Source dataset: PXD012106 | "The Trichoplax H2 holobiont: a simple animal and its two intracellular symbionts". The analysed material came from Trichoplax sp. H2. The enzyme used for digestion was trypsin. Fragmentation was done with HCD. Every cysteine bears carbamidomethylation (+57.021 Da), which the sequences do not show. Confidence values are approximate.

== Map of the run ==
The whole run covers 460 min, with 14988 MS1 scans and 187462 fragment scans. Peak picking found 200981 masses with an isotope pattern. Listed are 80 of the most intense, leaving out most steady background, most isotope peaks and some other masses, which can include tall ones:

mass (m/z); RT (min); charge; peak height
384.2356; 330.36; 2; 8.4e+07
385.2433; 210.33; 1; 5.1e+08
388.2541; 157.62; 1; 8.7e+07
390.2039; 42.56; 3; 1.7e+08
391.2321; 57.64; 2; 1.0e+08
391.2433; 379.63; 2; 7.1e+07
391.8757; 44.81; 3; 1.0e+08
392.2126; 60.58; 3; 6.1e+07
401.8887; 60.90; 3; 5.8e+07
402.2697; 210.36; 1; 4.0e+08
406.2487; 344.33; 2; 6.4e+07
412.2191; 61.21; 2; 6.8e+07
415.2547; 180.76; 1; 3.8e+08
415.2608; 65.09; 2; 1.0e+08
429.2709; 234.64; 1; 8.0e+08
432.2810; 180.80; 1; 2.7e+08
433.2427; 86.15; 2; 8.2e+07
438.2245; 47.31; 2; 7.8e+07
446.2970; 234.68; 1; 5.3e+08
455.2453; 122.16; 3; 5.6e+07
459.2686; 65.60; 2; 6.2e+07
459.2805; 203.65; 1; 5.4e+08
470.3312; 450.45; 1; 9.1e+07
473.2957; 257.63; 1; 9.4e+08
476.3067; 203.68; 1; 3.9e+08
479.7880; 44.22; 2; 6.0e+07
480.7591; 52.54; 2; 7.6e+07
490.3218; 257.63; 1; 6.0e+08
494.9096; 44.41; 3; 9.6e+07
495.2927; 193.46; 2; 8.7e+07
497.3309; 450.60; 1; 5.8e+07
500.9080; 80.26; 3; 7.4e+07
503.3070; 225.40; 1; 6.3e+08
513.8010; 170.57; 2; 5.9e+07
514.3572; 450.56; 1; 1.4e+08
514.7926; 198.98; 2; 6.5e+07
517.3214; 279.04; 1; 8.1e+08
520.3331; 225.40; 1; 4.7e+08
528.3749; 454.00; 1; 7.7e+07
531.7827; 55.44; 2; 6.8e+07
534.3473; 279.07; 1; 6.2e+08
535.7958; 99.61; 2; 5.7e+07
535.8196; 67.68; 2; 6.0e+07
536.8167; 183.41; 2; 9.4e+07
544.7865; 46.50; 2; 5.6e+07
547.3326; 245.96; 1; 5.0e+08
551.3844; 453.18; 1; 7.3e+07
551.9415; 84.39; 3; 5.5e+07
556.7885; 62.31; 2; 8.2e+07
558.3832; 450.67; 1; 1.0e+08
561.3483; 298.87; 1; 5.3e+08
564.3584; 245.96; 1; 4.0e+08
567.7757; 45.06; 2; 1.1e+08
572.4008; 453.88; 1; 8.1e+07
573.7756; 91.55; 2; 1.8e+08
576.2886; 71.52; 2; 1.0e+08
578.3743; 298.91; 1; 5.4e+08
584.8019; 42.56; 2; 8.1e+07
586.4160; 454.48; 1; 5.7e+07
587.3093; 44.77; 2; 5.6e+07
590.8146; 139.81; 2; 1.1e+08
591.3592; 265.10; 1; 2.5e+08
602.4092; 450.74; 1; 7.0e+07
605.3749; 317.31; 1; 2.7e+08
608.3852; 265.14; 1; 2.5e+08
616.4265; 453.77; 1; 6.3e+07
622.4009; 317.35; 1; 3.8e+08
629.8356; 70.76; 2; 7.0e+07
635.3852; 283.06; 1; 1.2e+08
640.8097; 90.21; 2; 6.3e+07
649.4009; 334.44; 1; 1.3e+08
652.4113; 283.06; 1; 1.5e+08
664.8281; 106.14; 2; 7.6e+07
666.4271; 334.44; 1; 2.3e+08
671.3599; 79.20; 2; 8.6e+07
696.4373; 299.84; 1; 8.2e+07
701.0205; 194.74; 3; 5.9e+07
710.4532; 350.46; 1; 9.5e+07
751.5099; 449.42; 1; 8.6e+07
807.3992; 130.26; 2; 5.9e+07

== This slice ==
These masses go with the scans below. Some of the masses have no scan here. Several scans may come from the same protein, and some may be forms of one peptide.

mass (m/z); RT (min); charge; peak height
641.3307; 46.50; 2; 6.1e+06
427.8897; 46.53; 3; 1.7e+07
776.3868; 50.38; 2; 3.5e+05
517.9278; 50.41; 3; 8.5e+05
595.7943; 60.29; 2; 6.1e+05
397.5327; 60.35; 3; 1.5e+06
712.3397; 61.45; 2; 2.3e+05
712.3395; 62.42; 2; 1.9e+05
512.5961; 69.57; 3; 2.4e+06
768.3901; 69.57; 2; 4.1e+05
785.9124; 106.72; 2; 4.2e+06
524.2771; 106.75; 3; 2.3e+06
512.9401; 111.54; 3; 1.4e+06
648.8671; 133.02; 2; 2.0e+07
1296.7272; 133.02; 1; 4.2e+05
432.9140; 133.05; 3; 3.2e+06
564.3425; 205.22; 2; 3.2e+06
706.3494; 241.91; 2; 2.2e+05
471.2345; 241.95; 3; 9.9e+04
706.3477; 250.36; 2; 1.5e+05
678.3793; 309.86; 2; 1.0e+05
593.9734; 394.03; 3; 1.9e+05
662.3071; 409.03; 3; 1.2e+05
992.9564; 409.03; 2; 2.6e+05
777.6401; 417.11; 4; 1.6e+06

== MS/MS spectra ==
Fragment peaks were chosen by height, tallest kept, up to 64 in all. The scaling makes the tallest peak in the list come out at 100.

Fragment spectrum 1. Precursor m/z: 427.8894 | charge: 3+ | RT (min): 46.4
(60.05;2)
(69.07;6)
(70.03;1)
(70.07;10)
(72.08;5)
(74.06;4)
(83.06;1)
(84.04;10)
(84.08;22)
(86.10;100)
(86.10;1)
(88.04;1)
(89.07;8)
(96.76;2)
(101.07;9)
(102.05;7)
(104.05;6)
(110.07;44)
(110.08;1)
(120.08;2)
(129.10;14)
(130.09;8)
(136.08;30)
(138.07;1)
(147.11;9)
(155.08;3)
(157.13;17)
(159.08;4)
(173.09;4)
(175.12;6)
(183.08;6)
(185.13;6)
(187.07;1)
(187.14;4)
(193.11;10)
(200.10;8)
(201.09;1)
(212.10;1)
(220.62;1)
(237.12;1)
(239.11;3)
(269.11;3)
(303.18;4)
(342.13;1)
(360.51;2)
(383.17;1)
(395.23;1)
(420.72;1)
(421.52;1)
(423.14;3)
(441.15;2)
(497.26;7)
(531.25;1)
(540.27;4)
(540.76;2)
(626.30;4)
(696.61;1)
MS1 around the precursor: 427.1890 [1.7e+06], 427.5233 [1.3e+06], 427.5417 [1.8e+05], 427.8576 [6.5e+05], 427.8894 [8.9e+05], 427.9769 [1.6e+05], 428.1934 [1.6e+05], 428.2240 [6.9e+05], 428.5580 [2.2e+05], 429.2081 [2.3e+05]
Plausible peptides:
1) IAQETLEGHQR	99%
From: Band 7 domain-containing protein (TRIADDRAFT_21614, B3RP39, Trichoplax adhaerens)
Matched peaks: y1 = 175.12; y2 = 303.18; y3(2+) = 220.62; y4 = 497.26; y5 = 626.30; y7(2+) = 420.72; b2 = 185.13; y9-18(2+) = 540.27; y9-17(2+) = 540.76; a2 = 157.13; internal EG-28 = 159.08; internal EG = 187.07; internal AQ = 200.10; Imm-T = 74.06; Imm-E-18 = 84.04; Imm-L/I = 86.10; Imm-Q = 101.07; Imm-E = 102.05; Imm-H = 110.07

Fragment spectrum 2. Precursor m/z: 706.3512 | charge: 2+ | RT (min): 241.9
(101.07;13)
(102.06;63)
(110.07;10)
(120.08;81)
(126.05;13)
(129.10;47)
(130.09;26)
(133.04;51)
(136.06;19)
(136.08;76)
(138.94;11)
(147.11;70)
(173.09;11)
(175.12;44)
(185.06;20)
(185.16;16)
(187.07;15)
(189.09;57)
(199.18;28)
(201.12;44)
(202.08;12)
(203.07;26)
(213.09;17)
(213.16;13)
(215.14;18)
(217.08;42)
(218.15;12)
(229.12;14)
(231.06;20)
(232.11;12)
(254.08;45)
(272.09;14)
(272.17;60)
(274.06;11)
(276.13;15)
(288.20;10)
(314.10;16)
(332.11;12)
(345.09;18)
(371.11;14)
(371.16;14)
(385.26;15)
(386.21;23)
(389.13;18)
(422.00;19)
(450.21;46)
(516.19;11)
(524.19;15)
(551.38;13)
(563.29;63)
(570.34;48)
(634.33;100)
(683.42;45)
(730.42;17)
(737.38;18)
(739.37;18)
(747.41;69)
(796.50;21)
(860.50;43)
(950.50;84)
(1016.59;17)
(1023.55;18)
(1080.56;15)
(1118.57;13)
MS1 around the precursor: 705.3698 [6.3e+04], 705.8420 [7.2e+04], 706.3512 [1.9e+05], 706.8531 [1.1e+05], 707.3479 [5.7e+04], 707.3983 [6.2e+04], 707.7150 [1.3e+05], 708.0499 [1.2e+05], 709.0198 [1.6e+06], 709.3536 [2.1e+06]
Plausible peptides:
1) DSEGYLLALGM(ox)AR	99%
From: Band 7 domain-containing protein (TRIADDRAFT_21614, B3RP39, Trichoplax adhaerens)
Matched peaks: y1 = 175.12; y4 = 450.21; y5 = 563.29; y6 = 634.33; y7 = 747.41; y8 = 860.50; y9 = 1023.55; b2 = 203.07; b3 = 332.11; b4 = 389.13; y4-64 = 386.21; y6-64 = 570.34; y7-64 = 683.42; y8-64 = 796.50; y10-64 = 1016.59; b2-18 = 185.06; b3-18 = 314.10; b4-18 = 371.11; Imm-E = 102.06; Imm-Y = 136.08

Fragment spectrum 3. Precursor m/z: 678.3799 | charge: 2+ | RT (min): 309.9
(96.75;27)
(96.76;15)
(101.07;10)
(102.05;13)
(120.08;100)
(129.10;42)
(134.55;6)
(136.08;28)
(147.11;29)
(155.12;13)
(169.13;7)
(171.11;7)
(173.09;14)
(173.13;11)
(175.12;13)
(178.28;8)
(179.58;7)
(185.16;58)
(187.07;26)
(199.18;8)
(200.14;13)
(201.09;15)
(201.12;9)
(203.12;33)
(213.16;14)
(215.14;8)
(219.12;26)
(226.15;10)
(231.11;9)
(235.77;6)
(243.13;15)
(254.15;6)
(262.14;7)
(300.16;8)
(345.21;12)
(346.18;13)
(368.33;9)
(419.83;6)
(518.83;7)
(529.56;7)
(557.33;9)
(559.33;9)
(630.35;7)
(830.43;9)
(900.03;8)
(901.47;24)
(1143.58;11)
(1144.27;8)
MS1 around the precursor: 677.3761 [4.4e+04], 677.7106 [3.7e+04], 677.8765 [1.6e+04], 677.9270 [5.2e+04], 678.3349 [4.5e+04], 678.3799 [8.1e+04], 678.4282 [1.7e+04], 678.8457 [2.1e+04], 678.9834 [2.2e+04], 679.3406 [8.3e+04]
Plausible peptides:
1) VILEAEAAAEAIR	99%
From: Band 7 domain-containing protein (TRIADDRAFT_21614, B3RP39, Trichoplax adhaerens)
Matched peaks: y1 = 175.12; y5 = 559.33; y6 = 630.35; y8 = 830.43; y9 = 901.47; y11 = 1143.58; b2 = 213.16; a2 = 185.16; Imm-E = 102.05

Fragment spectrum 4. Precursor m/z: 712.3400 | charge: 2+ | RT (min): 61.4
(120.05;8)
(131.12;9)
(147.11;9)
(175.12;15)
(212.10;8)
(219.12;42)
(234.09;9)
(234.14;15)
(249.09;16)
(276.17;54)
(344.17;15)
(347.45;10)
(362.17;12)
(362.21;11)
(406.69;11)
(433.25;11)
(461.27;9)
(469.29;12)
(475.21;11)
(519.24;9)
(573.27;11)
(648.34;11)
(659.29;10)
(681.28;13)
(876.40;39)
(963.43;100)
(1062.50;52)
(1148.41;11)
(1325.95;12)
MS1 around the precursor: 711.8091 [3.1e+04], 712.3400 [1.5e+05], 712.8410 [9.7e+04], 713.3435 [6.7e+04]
Plausible peptides:
1) ITM(ox)VSGGDGEVGASK	99%
From: Band 7 domain-containing protein (TRIADDRAFT_21614, B3RP39, Trichoplax adhaerens)
Matched peaks: y1 = 147.11; y2 = 234.14; y4 = 362.21; y5 = 461.27; y10 = 876.40; y11 = 963.43; b3 = 362.17; b11 = 1062.50; b3-18 = 344.17; internal TM(ox) = 249.09

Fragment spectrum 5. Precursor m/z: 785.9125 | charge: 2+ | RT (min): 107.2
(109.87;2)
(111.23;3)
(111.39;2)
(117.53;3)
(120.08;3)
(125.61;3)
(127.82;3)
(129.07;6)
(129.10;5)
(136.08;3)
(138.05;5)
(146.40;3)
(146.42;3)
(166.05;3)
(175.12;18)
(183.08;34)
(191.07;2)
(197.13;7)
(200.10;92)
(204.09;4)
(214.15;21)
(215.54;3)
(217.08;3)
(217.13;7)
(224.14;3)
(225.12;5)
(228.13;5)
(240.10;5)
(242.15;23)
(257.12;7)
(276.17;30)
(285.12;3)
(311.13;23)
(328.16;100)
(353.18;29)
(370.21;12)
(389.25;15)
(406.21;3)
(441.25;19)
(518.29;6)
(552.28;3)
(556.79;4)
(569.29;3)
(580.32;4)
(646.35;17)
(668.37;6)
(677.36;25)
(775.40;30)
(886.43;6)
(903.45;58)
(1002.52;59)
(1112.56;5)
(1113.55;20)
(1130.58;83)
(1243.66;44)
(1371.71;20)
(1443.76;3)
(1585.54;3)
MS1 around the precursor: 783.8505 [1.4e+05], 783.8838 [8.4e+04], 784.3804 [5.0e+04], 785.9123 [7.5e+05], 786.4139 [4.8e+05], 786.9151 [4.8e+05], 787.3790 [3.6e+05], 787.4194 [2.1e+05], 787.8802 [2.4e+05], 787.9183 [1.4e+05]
Plausible peptides:
1) AQQIQVQEQEITR	99%
From: Band 7 domain-containing protein (TRIADDRAFT_21614, B3RP39, Trichoplax adhaerens)
Matched peaks: y1 = 175.12; y2 = 276.17; y3 = 389.25; y4 = 518.29; y5 = 646.35; y6 = 775.40; y7 = 903.45; y8 = 1002.52; y9 = 1130.58; y10 = 1243.66; y11 = 1371.71; b2 = 200.10; b3 = 328.16; b4 = 441.25; b5 = 569.29; b6 = 668.37; y7-17 = 886.43; y9-18 = 1112.56; y9-17 = 1113.55; y9-18(2+) = 556.79; y11-18(2+) = 677.36; b2-17 = 183.08; b3-17 = 311.13; b5-17 = 552.28; internal QI-28 = 214.15; internal QV = 228.13; internal QI = 242.15; internal QQ = 257.12; internal QQI = 370.21

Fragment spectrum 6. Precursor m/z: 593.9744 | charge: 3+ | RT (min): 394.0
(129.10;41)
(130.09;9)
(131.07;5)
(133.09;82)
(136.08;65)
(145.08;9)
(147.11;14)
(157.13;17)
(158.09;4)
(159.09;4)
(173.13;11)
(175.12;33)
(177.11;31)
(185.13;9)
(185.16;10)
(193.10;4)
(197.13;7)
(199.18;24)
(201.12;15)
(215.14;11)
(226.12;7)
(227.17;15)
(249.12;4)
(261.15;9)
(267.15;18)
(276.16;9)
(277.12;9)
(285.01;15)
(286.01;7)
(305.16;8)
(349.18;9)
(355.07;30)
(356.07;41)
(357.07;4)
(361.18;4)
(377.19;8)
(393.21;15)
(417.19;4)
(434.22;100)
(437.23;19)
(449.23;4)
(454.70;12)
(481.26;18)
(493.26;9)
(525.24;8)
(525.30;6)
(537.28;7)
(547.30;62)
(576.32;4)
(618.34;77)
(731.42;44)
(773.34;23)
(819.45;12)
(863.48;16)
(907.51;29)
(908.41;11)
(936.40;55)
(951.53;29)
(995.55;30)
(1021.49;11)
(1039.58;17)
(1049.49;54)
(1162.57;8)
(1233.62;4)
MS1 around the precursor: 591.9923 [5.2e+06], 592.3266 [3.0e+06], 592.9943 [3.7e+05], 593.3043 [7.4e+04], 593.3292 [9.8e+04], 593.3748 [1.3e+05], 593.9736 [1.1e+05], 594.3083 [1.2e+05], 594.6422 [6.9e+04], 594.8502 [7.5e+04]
Plausible peptides:
1) DIRDSEGYLLALGMAR	99%
From: Band 7 domain-containing protein (TRIADDRAFT_21614, B3RP39, Trichoplax adhaerens)
Matched peaks: y1 = 175.12; y3 = 377.19; y4 = 434.22; y5 = 547.30; y6 = 618.34; y7 = 731.42; b7 = 773.34; b8 = 936.40; b9 = 1049.49; b9(2+) = 525.24; b10 = 1162.57; b11 = 1233.62; y1-17 = 158.09; y4-17 = 417.19; a2 = 201.12; a8 = 908.41; a9 = 1021.49; internal LA-28 = 157.13; internal LA = 185.13; internal LL-28 = 199.18; internal LL = 227.17; Imm-Y = 136.08

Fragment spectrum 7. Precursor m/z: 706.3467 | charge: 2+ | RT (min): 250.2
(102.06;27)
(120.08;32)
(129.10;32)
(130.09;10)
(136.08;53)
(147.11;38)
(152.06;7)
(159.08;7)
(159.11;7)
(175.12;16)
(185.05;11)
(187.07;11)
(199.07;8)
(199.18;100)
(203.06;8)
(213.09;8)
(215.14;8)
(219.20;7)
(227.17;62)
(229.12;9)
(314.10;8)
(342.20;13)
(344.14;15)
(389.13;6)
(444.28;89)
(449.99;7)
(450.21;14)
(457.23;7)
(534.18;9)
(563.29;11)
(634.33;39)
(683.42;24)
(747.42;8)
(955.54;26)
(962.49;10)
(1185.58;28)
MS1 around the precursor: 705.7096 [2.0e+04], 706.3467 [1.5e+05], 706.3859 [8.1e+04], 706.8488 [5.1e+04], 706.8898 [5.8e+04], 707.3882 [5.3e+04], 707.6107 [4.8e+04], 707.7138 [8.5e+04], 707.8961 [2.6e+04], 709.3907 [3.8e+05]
Same precursor as scan 2, but 8 min later. Shared peaks include that scan's b2, b4, y1, y4, y5, y6 and y7.
Plausible peptides:
1) DSEGYLLALGM(ox)AR	99%
From: Band 7 domain-containing protein (TRIADDRAFT_21614, B3RP39, Trichoplax adhaerens)
Matched peaks: y1 = 175.12; y4 = 450.21; y5 = 563.29; y6 = 634.33; y7 = 747.42; b2 = 203.06; b4 = 389.13; b9 = 962.49; y7-64 = 683.42; b2-18 = 185.05; b3-18 = 314.10; b5-18 = 534.18; Imm-E = 102.06; Imm-Y = 136.08

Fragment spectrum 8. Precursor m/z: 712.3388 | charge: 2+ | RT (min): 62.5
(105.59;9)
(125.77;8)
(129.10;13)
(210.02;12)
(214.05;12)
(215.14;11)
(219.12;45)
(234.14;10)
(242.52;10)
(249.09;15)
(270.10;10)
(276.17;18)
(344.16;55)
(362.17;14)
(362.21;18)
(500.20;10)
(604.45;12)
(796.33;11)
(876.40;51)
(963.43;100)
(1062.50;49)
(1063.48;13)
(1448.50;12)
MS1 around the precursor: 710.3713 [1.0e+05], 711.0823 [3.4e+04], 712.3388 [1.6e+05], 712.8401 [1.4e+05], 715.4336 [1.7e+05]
The same precursor as scan 4. Shared peaks include that scan's b3, b11, y2, y4, y10 and y11.
Plausible peptides:
1) ITM(ox)VSGGDGEVGASK	90%
From: Band 7 domain-containing protein (TRIADDRAFT_21614, B3RP39, Trichoplax adhaerens)
Matched peaks: y2 = 234.14; y4 = 362.21; y10 = 876.40; y11 = 963.43; b2 = 215.14; b3 = 362.17; b11 = 1062.50; y1-18 = 129.10; b3-18 = 344.16; internal TM(ox) = 249.09

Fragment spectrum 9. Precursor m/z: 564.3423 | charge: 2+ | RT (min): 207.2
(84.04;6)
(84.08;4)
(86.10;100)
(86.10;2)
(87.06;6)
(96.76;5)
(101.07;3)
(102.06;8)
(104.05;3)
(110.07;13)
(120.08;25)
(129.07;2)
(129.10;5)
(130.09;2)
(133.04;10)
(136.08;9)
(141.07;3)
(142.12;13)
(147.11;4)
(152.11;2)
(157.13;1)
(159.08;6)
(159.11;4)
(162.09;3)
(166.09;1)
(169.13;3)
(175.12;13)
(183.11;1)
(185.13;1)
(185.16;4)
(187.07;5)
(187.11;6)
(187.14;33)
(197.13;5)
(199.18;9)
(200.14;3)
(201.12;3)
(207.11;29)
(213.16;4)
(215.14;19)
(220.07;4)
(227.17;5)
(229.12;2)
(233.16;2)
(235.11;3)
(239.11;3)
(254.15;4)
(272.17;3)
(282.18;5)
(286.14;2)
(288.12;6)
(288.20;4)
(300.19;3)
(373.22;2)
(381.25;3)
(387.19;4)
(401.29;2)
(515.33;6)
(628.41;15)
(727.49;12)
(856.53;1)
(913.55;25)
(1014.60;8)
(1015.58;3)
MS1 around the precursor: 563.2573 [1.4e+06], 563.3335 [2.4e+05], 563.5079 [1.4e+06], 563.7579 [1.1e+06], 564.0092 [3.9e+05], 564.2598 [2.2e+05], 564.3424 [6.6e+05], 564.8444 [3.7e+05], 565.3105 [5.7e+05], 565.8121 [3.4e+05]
Plausible peptides:
1) ITGEVLNIIR	99%
From: Band 7 domain-containing protein (TRIADDRAFT_21614, B3RP39, Trichoplax adhaerens)
Matched peaks: y1 = 175.12; y2 = 288.20; y3 = 401.29; y4 = 515.33; y5 = 628.41; y6 = 727.49; y7 = 856.53; y8 = 913.55; y9 = 1014.60; b2 = 215.14; b2-18 = 197.13; b3-18 = 254.15; a2 = 187.14; internal TG-18 = 141.07; internal TG = 159.08; internal VL-28 = 185.16; internal GE = 187.07; internal II-28 = 199.18; internal EV-28 = 201.12; internal VL = 213.16; internal II = 227.17; internal EV = 229.12; internal GEV = 286.14; internal TGE = 288.12; internal TGEV = 387.19; Imm-E-18 = 84.04; Imm-L/I = 86.10; Imm-N = 87.06; Imm-E = 102.06

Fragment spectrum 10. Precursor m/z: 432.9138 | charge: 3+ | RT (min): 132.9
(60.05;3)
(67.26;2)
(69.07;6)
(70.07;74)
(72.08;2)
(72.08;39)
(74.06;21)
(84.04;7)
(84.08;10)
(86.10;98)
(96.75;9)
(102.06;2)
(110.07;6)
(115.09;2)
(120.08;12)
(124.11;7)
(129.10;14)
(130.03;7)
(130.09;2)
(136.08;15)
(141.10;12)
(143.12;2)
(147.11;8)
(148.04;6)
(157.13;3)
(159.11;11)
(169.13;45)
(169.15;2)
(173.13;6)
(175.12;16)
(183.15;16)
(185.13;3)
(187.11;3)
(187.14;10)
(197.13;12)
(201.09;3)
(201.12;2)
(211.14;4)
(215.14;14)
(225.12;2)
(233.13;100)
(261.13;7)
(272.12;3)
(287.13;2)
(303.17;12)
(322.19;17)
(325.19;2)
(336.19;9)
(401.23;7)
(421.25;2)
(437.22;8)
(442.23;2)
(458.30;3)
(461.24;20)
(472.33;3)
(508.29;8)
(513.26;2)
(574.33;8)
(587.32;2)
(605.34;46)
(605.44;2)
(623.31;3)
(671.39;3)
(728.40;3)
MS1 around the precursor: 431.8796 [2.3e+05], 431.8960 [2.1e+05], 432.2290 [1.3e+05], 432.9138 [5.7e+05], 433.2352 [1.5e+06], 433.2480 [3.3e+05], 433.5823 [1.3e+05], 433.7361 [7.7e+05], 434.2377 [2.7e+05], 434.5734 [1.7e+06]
Plausible peptides:
1) IAAEVAAPISQAR	90%
From: Band 7 domain-containing protein (TRIADDRAFT_21614, B3RP39, Trichoplax adhaerens)
Matched peaks: y1 = 175.12; y4 = 461.24; y5 = 574.33; y6 = 671.39; y6(2+) = 336.19; b2 = 185.13; a2 = 157.13; internal AAE = 272.12; Imm-S = 60.05; Imm-P = 70.07; Imm-V = 72.08; Imm-E-18 = 84.04; Imm-L/I = 86.10; Imm-E = 102.06

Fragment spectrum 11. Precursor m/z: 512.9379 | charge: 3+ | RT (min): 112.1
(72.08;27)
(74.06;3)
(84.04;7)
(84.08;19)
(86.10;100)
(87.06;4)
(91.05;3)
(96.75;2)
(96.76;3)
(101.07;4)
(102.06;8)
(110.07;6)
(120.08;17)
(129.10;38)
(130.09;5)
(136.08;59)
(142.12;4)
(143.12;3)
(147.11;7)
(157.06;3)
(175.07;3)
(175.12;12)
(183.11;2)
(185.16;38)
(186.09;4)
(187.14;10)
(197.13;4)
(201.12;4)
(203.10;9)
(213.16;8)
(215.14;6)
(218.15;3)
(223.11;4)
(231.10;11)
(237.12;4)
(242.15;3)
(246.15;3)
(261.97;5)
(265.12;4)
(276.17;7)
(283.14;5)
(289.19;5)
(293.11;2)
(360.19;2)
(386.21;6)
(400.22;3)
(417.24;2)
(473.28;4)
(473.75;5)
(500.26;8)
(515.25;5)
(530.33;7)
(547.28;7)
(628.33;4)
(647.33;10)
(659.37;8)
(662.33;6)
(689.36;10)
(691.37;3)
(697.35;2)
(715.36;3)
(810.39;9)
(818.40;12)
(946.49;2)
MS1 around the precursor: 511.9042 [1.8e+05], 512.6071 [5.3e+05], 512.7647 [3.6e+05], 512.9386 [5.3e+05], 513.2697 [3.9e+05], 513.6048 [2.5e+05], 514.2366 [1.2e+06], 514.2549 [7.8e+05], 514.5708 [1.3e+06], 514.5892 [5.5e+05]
Plausible peptides:
1) KAEADLSYELQAAK	90%
From: Band 7 domain-containing protein (TRIADDRAFT_21614, B3RP39, Trichoplax adhaerens)
Matched peaks: y1 = 147.11; y1(2+) = 74.06; y2 = 218.15; y3 = 289.19; y4 = 417.24; y5 = 530.33; y6 = 659.37; b4 = 400.22; b5 = 515.25; b6 = 628.33; b7 = 715.36; y1-18 = 129.10; y1-17 = 130.09; y2-17 = 201.12; b2-17 = 183.11; b7-18 = 697.35; Imm-E-18 = 84.04; Imm-K-17 = 84.08; Imm-L/I = 86.10; Imm-Q = 101.07; Imm-E = 102.06; Imm-Y = 136.08
Likely interfering peptide: LVTEFKESENIAR, charge 3, m/z 512.61; its peaks: y1 = 175.12; b2 = 213.16; y2 = 246.15; y4 = 473.28; y6 = 689.36; y7 = 818.40; y8 = 946.49

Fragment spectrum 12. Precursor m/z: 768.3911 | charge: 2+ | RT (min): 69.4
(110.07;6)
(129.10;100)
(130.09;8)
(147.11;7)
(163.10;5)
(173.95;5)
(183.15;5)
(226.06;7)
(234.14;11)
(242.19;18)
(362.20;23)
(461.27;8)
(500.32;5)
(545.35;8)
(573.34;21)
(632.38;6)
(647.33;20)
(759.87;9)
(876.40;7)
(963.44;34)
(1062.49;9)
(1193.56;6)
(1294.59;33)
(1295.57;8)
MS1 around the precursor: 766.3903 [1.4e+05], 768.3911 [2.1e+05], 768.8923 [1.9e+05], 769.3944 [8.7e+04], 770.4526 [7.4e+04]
Against scan 4, this peptide measures about 112.10 Da heavier. The peaks in common include scan 4's y1, y2, y4, y5, y10 and y11.
Plausible peptides:
1) KITMVSGGDGEVGASK	99%
From: Band 7 domain-containing protein (TRIADDRAFT_21614, B3RP39, Trichoplax adhaerens)
Matched peaks: y1 = 147.11; y2 = 234.14; y4 = 362.20; y5 = 461.27; y7 = 647.33; y10 = 876.40; y11 = 963.44; y12 = 1062.49; y14 = 1294.59; b2 = 242.19; b5 = 573.34; y1-18 = 129.10; y1-17 = 130.09; a5 = 545.35; parent-17(2+) = 759.87

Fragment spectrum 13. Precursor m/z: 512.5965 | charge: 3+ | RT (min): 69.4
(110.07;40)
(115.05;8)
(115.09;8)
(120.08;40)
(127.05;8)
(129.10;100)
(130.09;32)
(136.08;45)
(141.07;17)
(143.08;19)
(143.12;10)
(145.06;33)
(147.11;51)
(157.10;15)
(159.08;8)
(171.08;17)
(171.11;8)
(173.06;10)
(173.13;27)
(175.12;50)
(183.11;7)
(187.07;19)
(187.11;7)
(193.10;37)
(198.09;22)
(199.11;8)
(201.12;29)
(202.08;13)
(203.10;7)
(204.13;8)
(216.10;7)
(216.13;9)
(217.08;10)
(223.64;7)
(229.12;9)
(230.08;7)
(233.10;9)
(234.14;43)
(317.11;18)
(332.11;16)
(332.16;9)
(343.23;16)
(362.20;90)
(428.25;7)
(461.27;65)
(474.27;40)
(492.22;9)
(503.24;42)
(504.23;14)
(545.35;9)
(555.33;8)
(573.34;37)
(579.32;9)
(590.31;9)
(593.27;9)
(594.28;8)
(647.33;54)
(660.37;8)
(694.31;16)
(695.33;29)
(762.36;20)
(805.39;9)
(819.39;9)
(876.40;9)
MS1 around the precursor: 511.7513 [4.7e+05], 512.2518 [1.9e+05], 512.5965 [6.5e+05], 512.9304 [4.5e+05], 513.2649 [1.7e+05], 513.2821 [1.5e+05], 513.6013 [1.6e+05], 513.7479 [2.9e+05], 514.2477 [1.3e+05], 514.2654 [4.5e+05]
The same neutral mass as scan 12, at another charge and at about the same time. Shared peaks include scan 12's b5, y1, y2, y4, y5, y7 and y10.
Plausible peptides:
1) KITMVSGGDGEVGASK	99%
From: Band 7 domain-containing protein (TRIADDRAFT_21614, B3RP39, Trichoplax adhaerens)
Matched peaks: y1 = 147.11; y2 = 234.14; y4 = 362.20; y5 = 461.27; y6 = 590.31; y7 = 647.33; y8 = 762.36; y9 = 819.39; y10 = 876.40; b3 = 343.23; b4 = 474.27; b5 = 573.34; b6 = 660.37; y1-18 = 129.10; y1-17 = 130.09; y2-18 = 216.13; b5-18 = 555.33; a5 = 545.35; internal GAS-18 = 198.09; internal SGG = 202.08; internal GAS = 216.10; internal GGD = 230.08; internal SGGD = 317.11; internal TMV = 332.16

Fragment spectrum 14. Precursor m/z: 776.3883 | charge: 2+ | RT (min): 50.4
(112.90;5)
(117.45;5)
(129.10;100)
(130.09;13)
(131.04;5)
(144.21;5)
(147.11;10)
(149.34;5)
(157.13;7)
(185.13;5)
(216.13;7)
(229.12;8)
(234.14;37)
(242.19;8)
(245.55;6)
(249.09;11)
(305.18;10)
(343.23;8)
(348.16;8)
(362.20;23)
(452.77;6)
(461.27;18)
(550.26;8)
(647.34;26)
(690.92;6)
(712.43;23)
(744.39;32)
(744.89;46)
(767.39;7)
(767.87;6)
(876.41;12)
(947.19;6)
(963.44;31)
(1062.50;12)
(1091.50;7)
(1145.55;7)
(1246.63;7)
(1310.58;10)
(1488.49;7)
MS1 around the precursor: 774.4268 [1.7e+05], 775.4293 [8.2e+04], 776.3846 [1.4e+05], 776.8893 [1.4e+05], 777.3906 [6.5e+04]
Compared with scan 13, this peptide measures about 15.99 Da heavier. Shared peaks include scan 13's b3, y1, y2, y4, y5, y7 and y10.
Plausible peptides:
1) KITM(ox)VSGGDGEVGASK	99%
From: Band 7 domain-containing protein (TRIADDRAFT_21614, B3RP39, Trichoplax adhaerens)
Matched peaks: y1 = 147.11; y2 = 234.14; y3 = 305.18; y4 = 362.20; y5 = 461.27; y7 = 647.34; y10 = 876.41; y11 = 963.44; y12 = 1062.50; y14 = 1310.58; b2 = 242.19; b3 = 343.23; b11 = 1091.50; y1-18 = 129.10; y1-17 = 130.09; y2-18 = 216.13; parent-64(2+) = 744.39; parent-18(2+) = 767.39; parent-17(2+) = 767.87; internal EV = 229.12; internal TM(ox) = 249.09; internal TM(ox)V = 348.16; parent-64(2+)+i = 744.89

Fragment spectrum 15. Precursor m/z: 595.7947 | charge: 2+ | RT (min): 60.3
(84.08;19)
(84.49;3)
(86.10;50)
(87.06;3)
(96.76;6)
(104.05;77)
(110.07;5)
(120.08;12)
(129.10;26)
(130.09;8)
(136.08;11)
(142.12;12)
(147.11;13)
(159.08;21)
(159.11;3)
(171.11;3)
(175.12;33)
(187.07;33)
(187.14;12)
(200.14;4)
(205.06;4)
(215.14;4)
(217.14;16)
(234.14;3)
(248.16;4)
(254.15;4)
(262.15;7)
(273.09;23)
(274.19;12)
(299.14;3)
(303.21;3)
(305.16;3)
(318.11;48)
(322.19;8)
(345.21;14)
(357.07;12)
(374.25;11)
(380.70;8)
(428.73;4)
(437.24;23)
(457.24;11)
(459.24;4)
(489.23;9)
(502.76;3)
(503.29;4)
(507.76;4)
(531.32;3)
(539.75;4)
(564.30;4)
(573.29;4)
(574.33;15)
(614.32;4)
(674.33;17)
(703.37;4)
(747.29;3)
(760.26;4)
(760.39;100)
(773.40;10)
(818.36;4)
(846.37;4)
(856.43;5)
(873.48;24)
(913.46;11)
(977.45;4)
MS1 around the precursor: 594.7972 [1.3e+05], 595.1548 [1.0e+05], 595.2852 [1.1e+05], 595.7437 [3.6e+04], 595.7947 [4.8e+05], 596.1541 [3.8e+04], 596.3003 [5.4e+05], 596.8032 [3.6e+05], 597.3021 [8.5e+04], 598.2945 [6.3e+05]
Plausible peptides:
1) DAMIGEAEAKR	99%
From: Band 7 domain-containing protein (TRIADDRAFT_21614, B3RP39, Trichoplax adhaerens)
Matched peaks: y1 = 175.12; y2 = 303.21; y3 = 374.25; y4 = 503.29; y5 = 574.33; y6 = 703.37; y7 = 760.39; y7(2+) = 380.70; y8 = 873.48; y8(2+) = 437.24; y9(2+) = 502.76; b2 = 187.07; b3 = 318.11; y8-17(2+) = 428.73; a2 = 159.08; internal IG = 171.11; internal AK = 200.14; Imm-K-17 = 84.08; Imm-L/I = 86.10; Imm-M = 104.05

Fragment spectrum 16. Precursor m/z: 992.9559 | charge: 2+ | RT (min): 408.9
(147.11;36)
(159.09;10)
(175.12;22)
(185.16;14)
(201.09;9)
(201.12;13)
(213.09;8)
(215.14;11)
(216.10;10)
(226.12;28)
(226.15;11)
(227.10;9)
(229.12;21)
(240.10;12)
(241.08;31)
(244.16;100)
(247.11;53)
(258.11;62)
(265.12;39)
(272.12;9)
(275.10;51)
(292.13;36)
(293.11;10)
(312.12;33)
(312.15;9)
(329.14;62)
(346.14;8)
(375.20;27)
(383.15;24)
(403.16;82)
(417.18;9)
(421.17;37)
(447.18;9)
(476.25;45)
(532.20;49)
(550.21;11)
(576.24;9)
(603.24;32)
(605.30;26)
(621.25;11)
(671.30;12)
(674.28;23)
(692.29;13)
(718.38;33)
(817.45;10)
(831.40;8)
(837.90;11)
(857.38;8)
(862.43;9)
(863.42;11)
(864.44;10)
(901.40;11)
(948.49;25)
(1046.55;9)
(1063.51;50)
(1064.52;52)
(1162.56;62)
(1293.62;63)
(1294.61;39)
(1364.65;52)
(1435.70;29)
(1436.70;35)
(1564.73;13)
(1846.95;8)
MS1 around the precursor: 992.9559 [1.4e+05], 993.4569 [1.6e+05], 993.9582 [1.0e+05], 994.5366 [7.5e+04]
Plausible peptides:
1) EYQEAAMVDMVLETMPK	99%
From: Band 7 domain-containing protein (TRIADDRAFT_21614, B3RP39, Trichoplax adhaerens)
Matched peaks: y1 = 147.11; y2 = 244.16; y3 = 375.20; y4 = 476.25; y5 = 605.30; y6 = 718.38; y7 = 817.45; y8 = 948.49; y9 = 1063.51; y10 = 1162.56; y11 = 1293.62; y12 = 1364.65; y13 = 1435.70; y14 = 1564.73; b2 = 293.11; b3 = 421.17; b4 = 550.21; b5 = 621.25; b6 = 692.29; y2-18 = 226.15; y15-18(2+) = 837.90; b2-18 = 275.10; b3-18 = 403.16; b4-18 = 532.20; b5-18 = 603.24; b6-18 = 674.28; a2 = 265.12; internal EA = 201.09; internal QE-18 = 240.10; internal QE = 258.11; internal EAA = 272.12; internal YQ = 292.13; internal QEA = 329.14; internal MVD = 346.14; internal AMVD = 417.18; y9+i = 1064.52; y13+i = 1436.70

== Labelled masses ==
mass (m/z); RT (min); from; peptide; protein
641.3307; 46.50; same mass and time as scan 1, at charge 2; IAQETLEGHQR; Band 7 domain-containing protein (B3RP39)
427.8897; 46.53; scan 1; IAQETLEGHQR; Band 7 domain-containing protein (B3RP39)
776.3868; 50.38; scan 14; KITM(ox)VSGGDGEVGASK; Band 7 domain-containing protein (B3RP39)
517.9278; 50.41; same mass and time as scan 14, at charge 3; KITM(ox)VSGGDGEVGASK; Band 7 domain-containing protein (B3RP39)
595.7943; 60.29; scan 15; DAMIGEAEAKR; Band 7 domain-containing protein (B3RP39)
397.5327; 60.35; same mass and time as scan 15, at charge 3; DAMIGEAEAKR; Band 7 domain-containing protein (B3RP39)
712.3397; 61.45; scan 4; ITM(ox)VSGGDGEVGASK; Band 7 domain-containing protein (B3RP39)
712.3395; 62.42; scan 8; ITM(ox)VSGGDGEVGASK; Band 7 domain-containing protein (B3RP39)
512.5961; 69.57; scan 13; KITMVSGGDGEVGASK; Band 7 domain-containing protein (B3RP39)
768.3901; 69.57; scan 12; KITMVSGGDGEVGASK; Band 7 domain-containing protein (B3RP39)
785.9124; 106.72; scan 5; AQQIQVQEQEITR; Band 7 domain-containing protein (B3RP39)
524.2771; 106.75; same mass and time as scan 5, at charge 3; AQQIQVQEQEITR; Band 7 domain-containing protein (B3RP39)
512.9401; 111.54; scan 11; KAEADLSYELQAAK; Band 7 domain-containing protein (B3RP39)
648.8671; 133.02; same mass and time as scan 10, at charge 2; IAAEVAAPISQAR; Band 7 domain-containing protein (B3RP39)
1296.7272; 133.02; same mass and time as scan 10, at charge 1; IAAEVAAPISQAR; Band 7 domain-containing protein (B3RP39)
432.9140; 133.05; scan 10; IAAEVAAPISQAR; Band 7 domain-containing protein (B3RP39)
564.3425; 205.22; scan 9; ITGEVLNIIR; Band 7 domain-containing protein (B3RP39)
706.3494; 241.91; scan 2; DSEGYLLALGM(ox)AR; Band 7 domain-containing protein (B3RP39)
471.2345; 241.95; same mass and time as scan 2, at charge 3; DSEGYLLALGM(ox)AR; Band 7 domain-containing protein (B3RP39)
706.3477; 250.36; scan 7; DSEGYLLALGM(ox)AR; Band 7 domain-containing protein (B3RP39)
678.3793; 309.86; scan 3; VILEAEAAAEAIR; Band 7 domain-containing protein (B3RP39)
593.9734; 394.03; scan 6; DIRDSEGYLLALGMAR; Band 7 domain-containing protein (B3RP39)
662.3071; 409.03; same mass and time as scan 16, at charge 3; EYQEAAMVDMVLETMPK; Band 7 domain-containing protein (B3RP39)
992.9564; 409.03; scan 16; EYQEAAMVDMVLETMPK; Band 7 domain-containing protein (B3RP39)
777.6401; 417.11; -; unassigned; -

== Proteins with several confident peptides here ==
- Scans 1, 2, 3, 4, 5, 6, 7, 8, 9, 10, 11, 12, 13, 14, 15 and 16: 12 peptides of Band 7 domain-containing protein (TRIADDRAFT_21614, B3RP39, Trichoplax adhaerens). These scans cover residues 101-111, 155-170, 177-187, 233-246, 264-276, 307-319 and 349-404 of its 434 residues.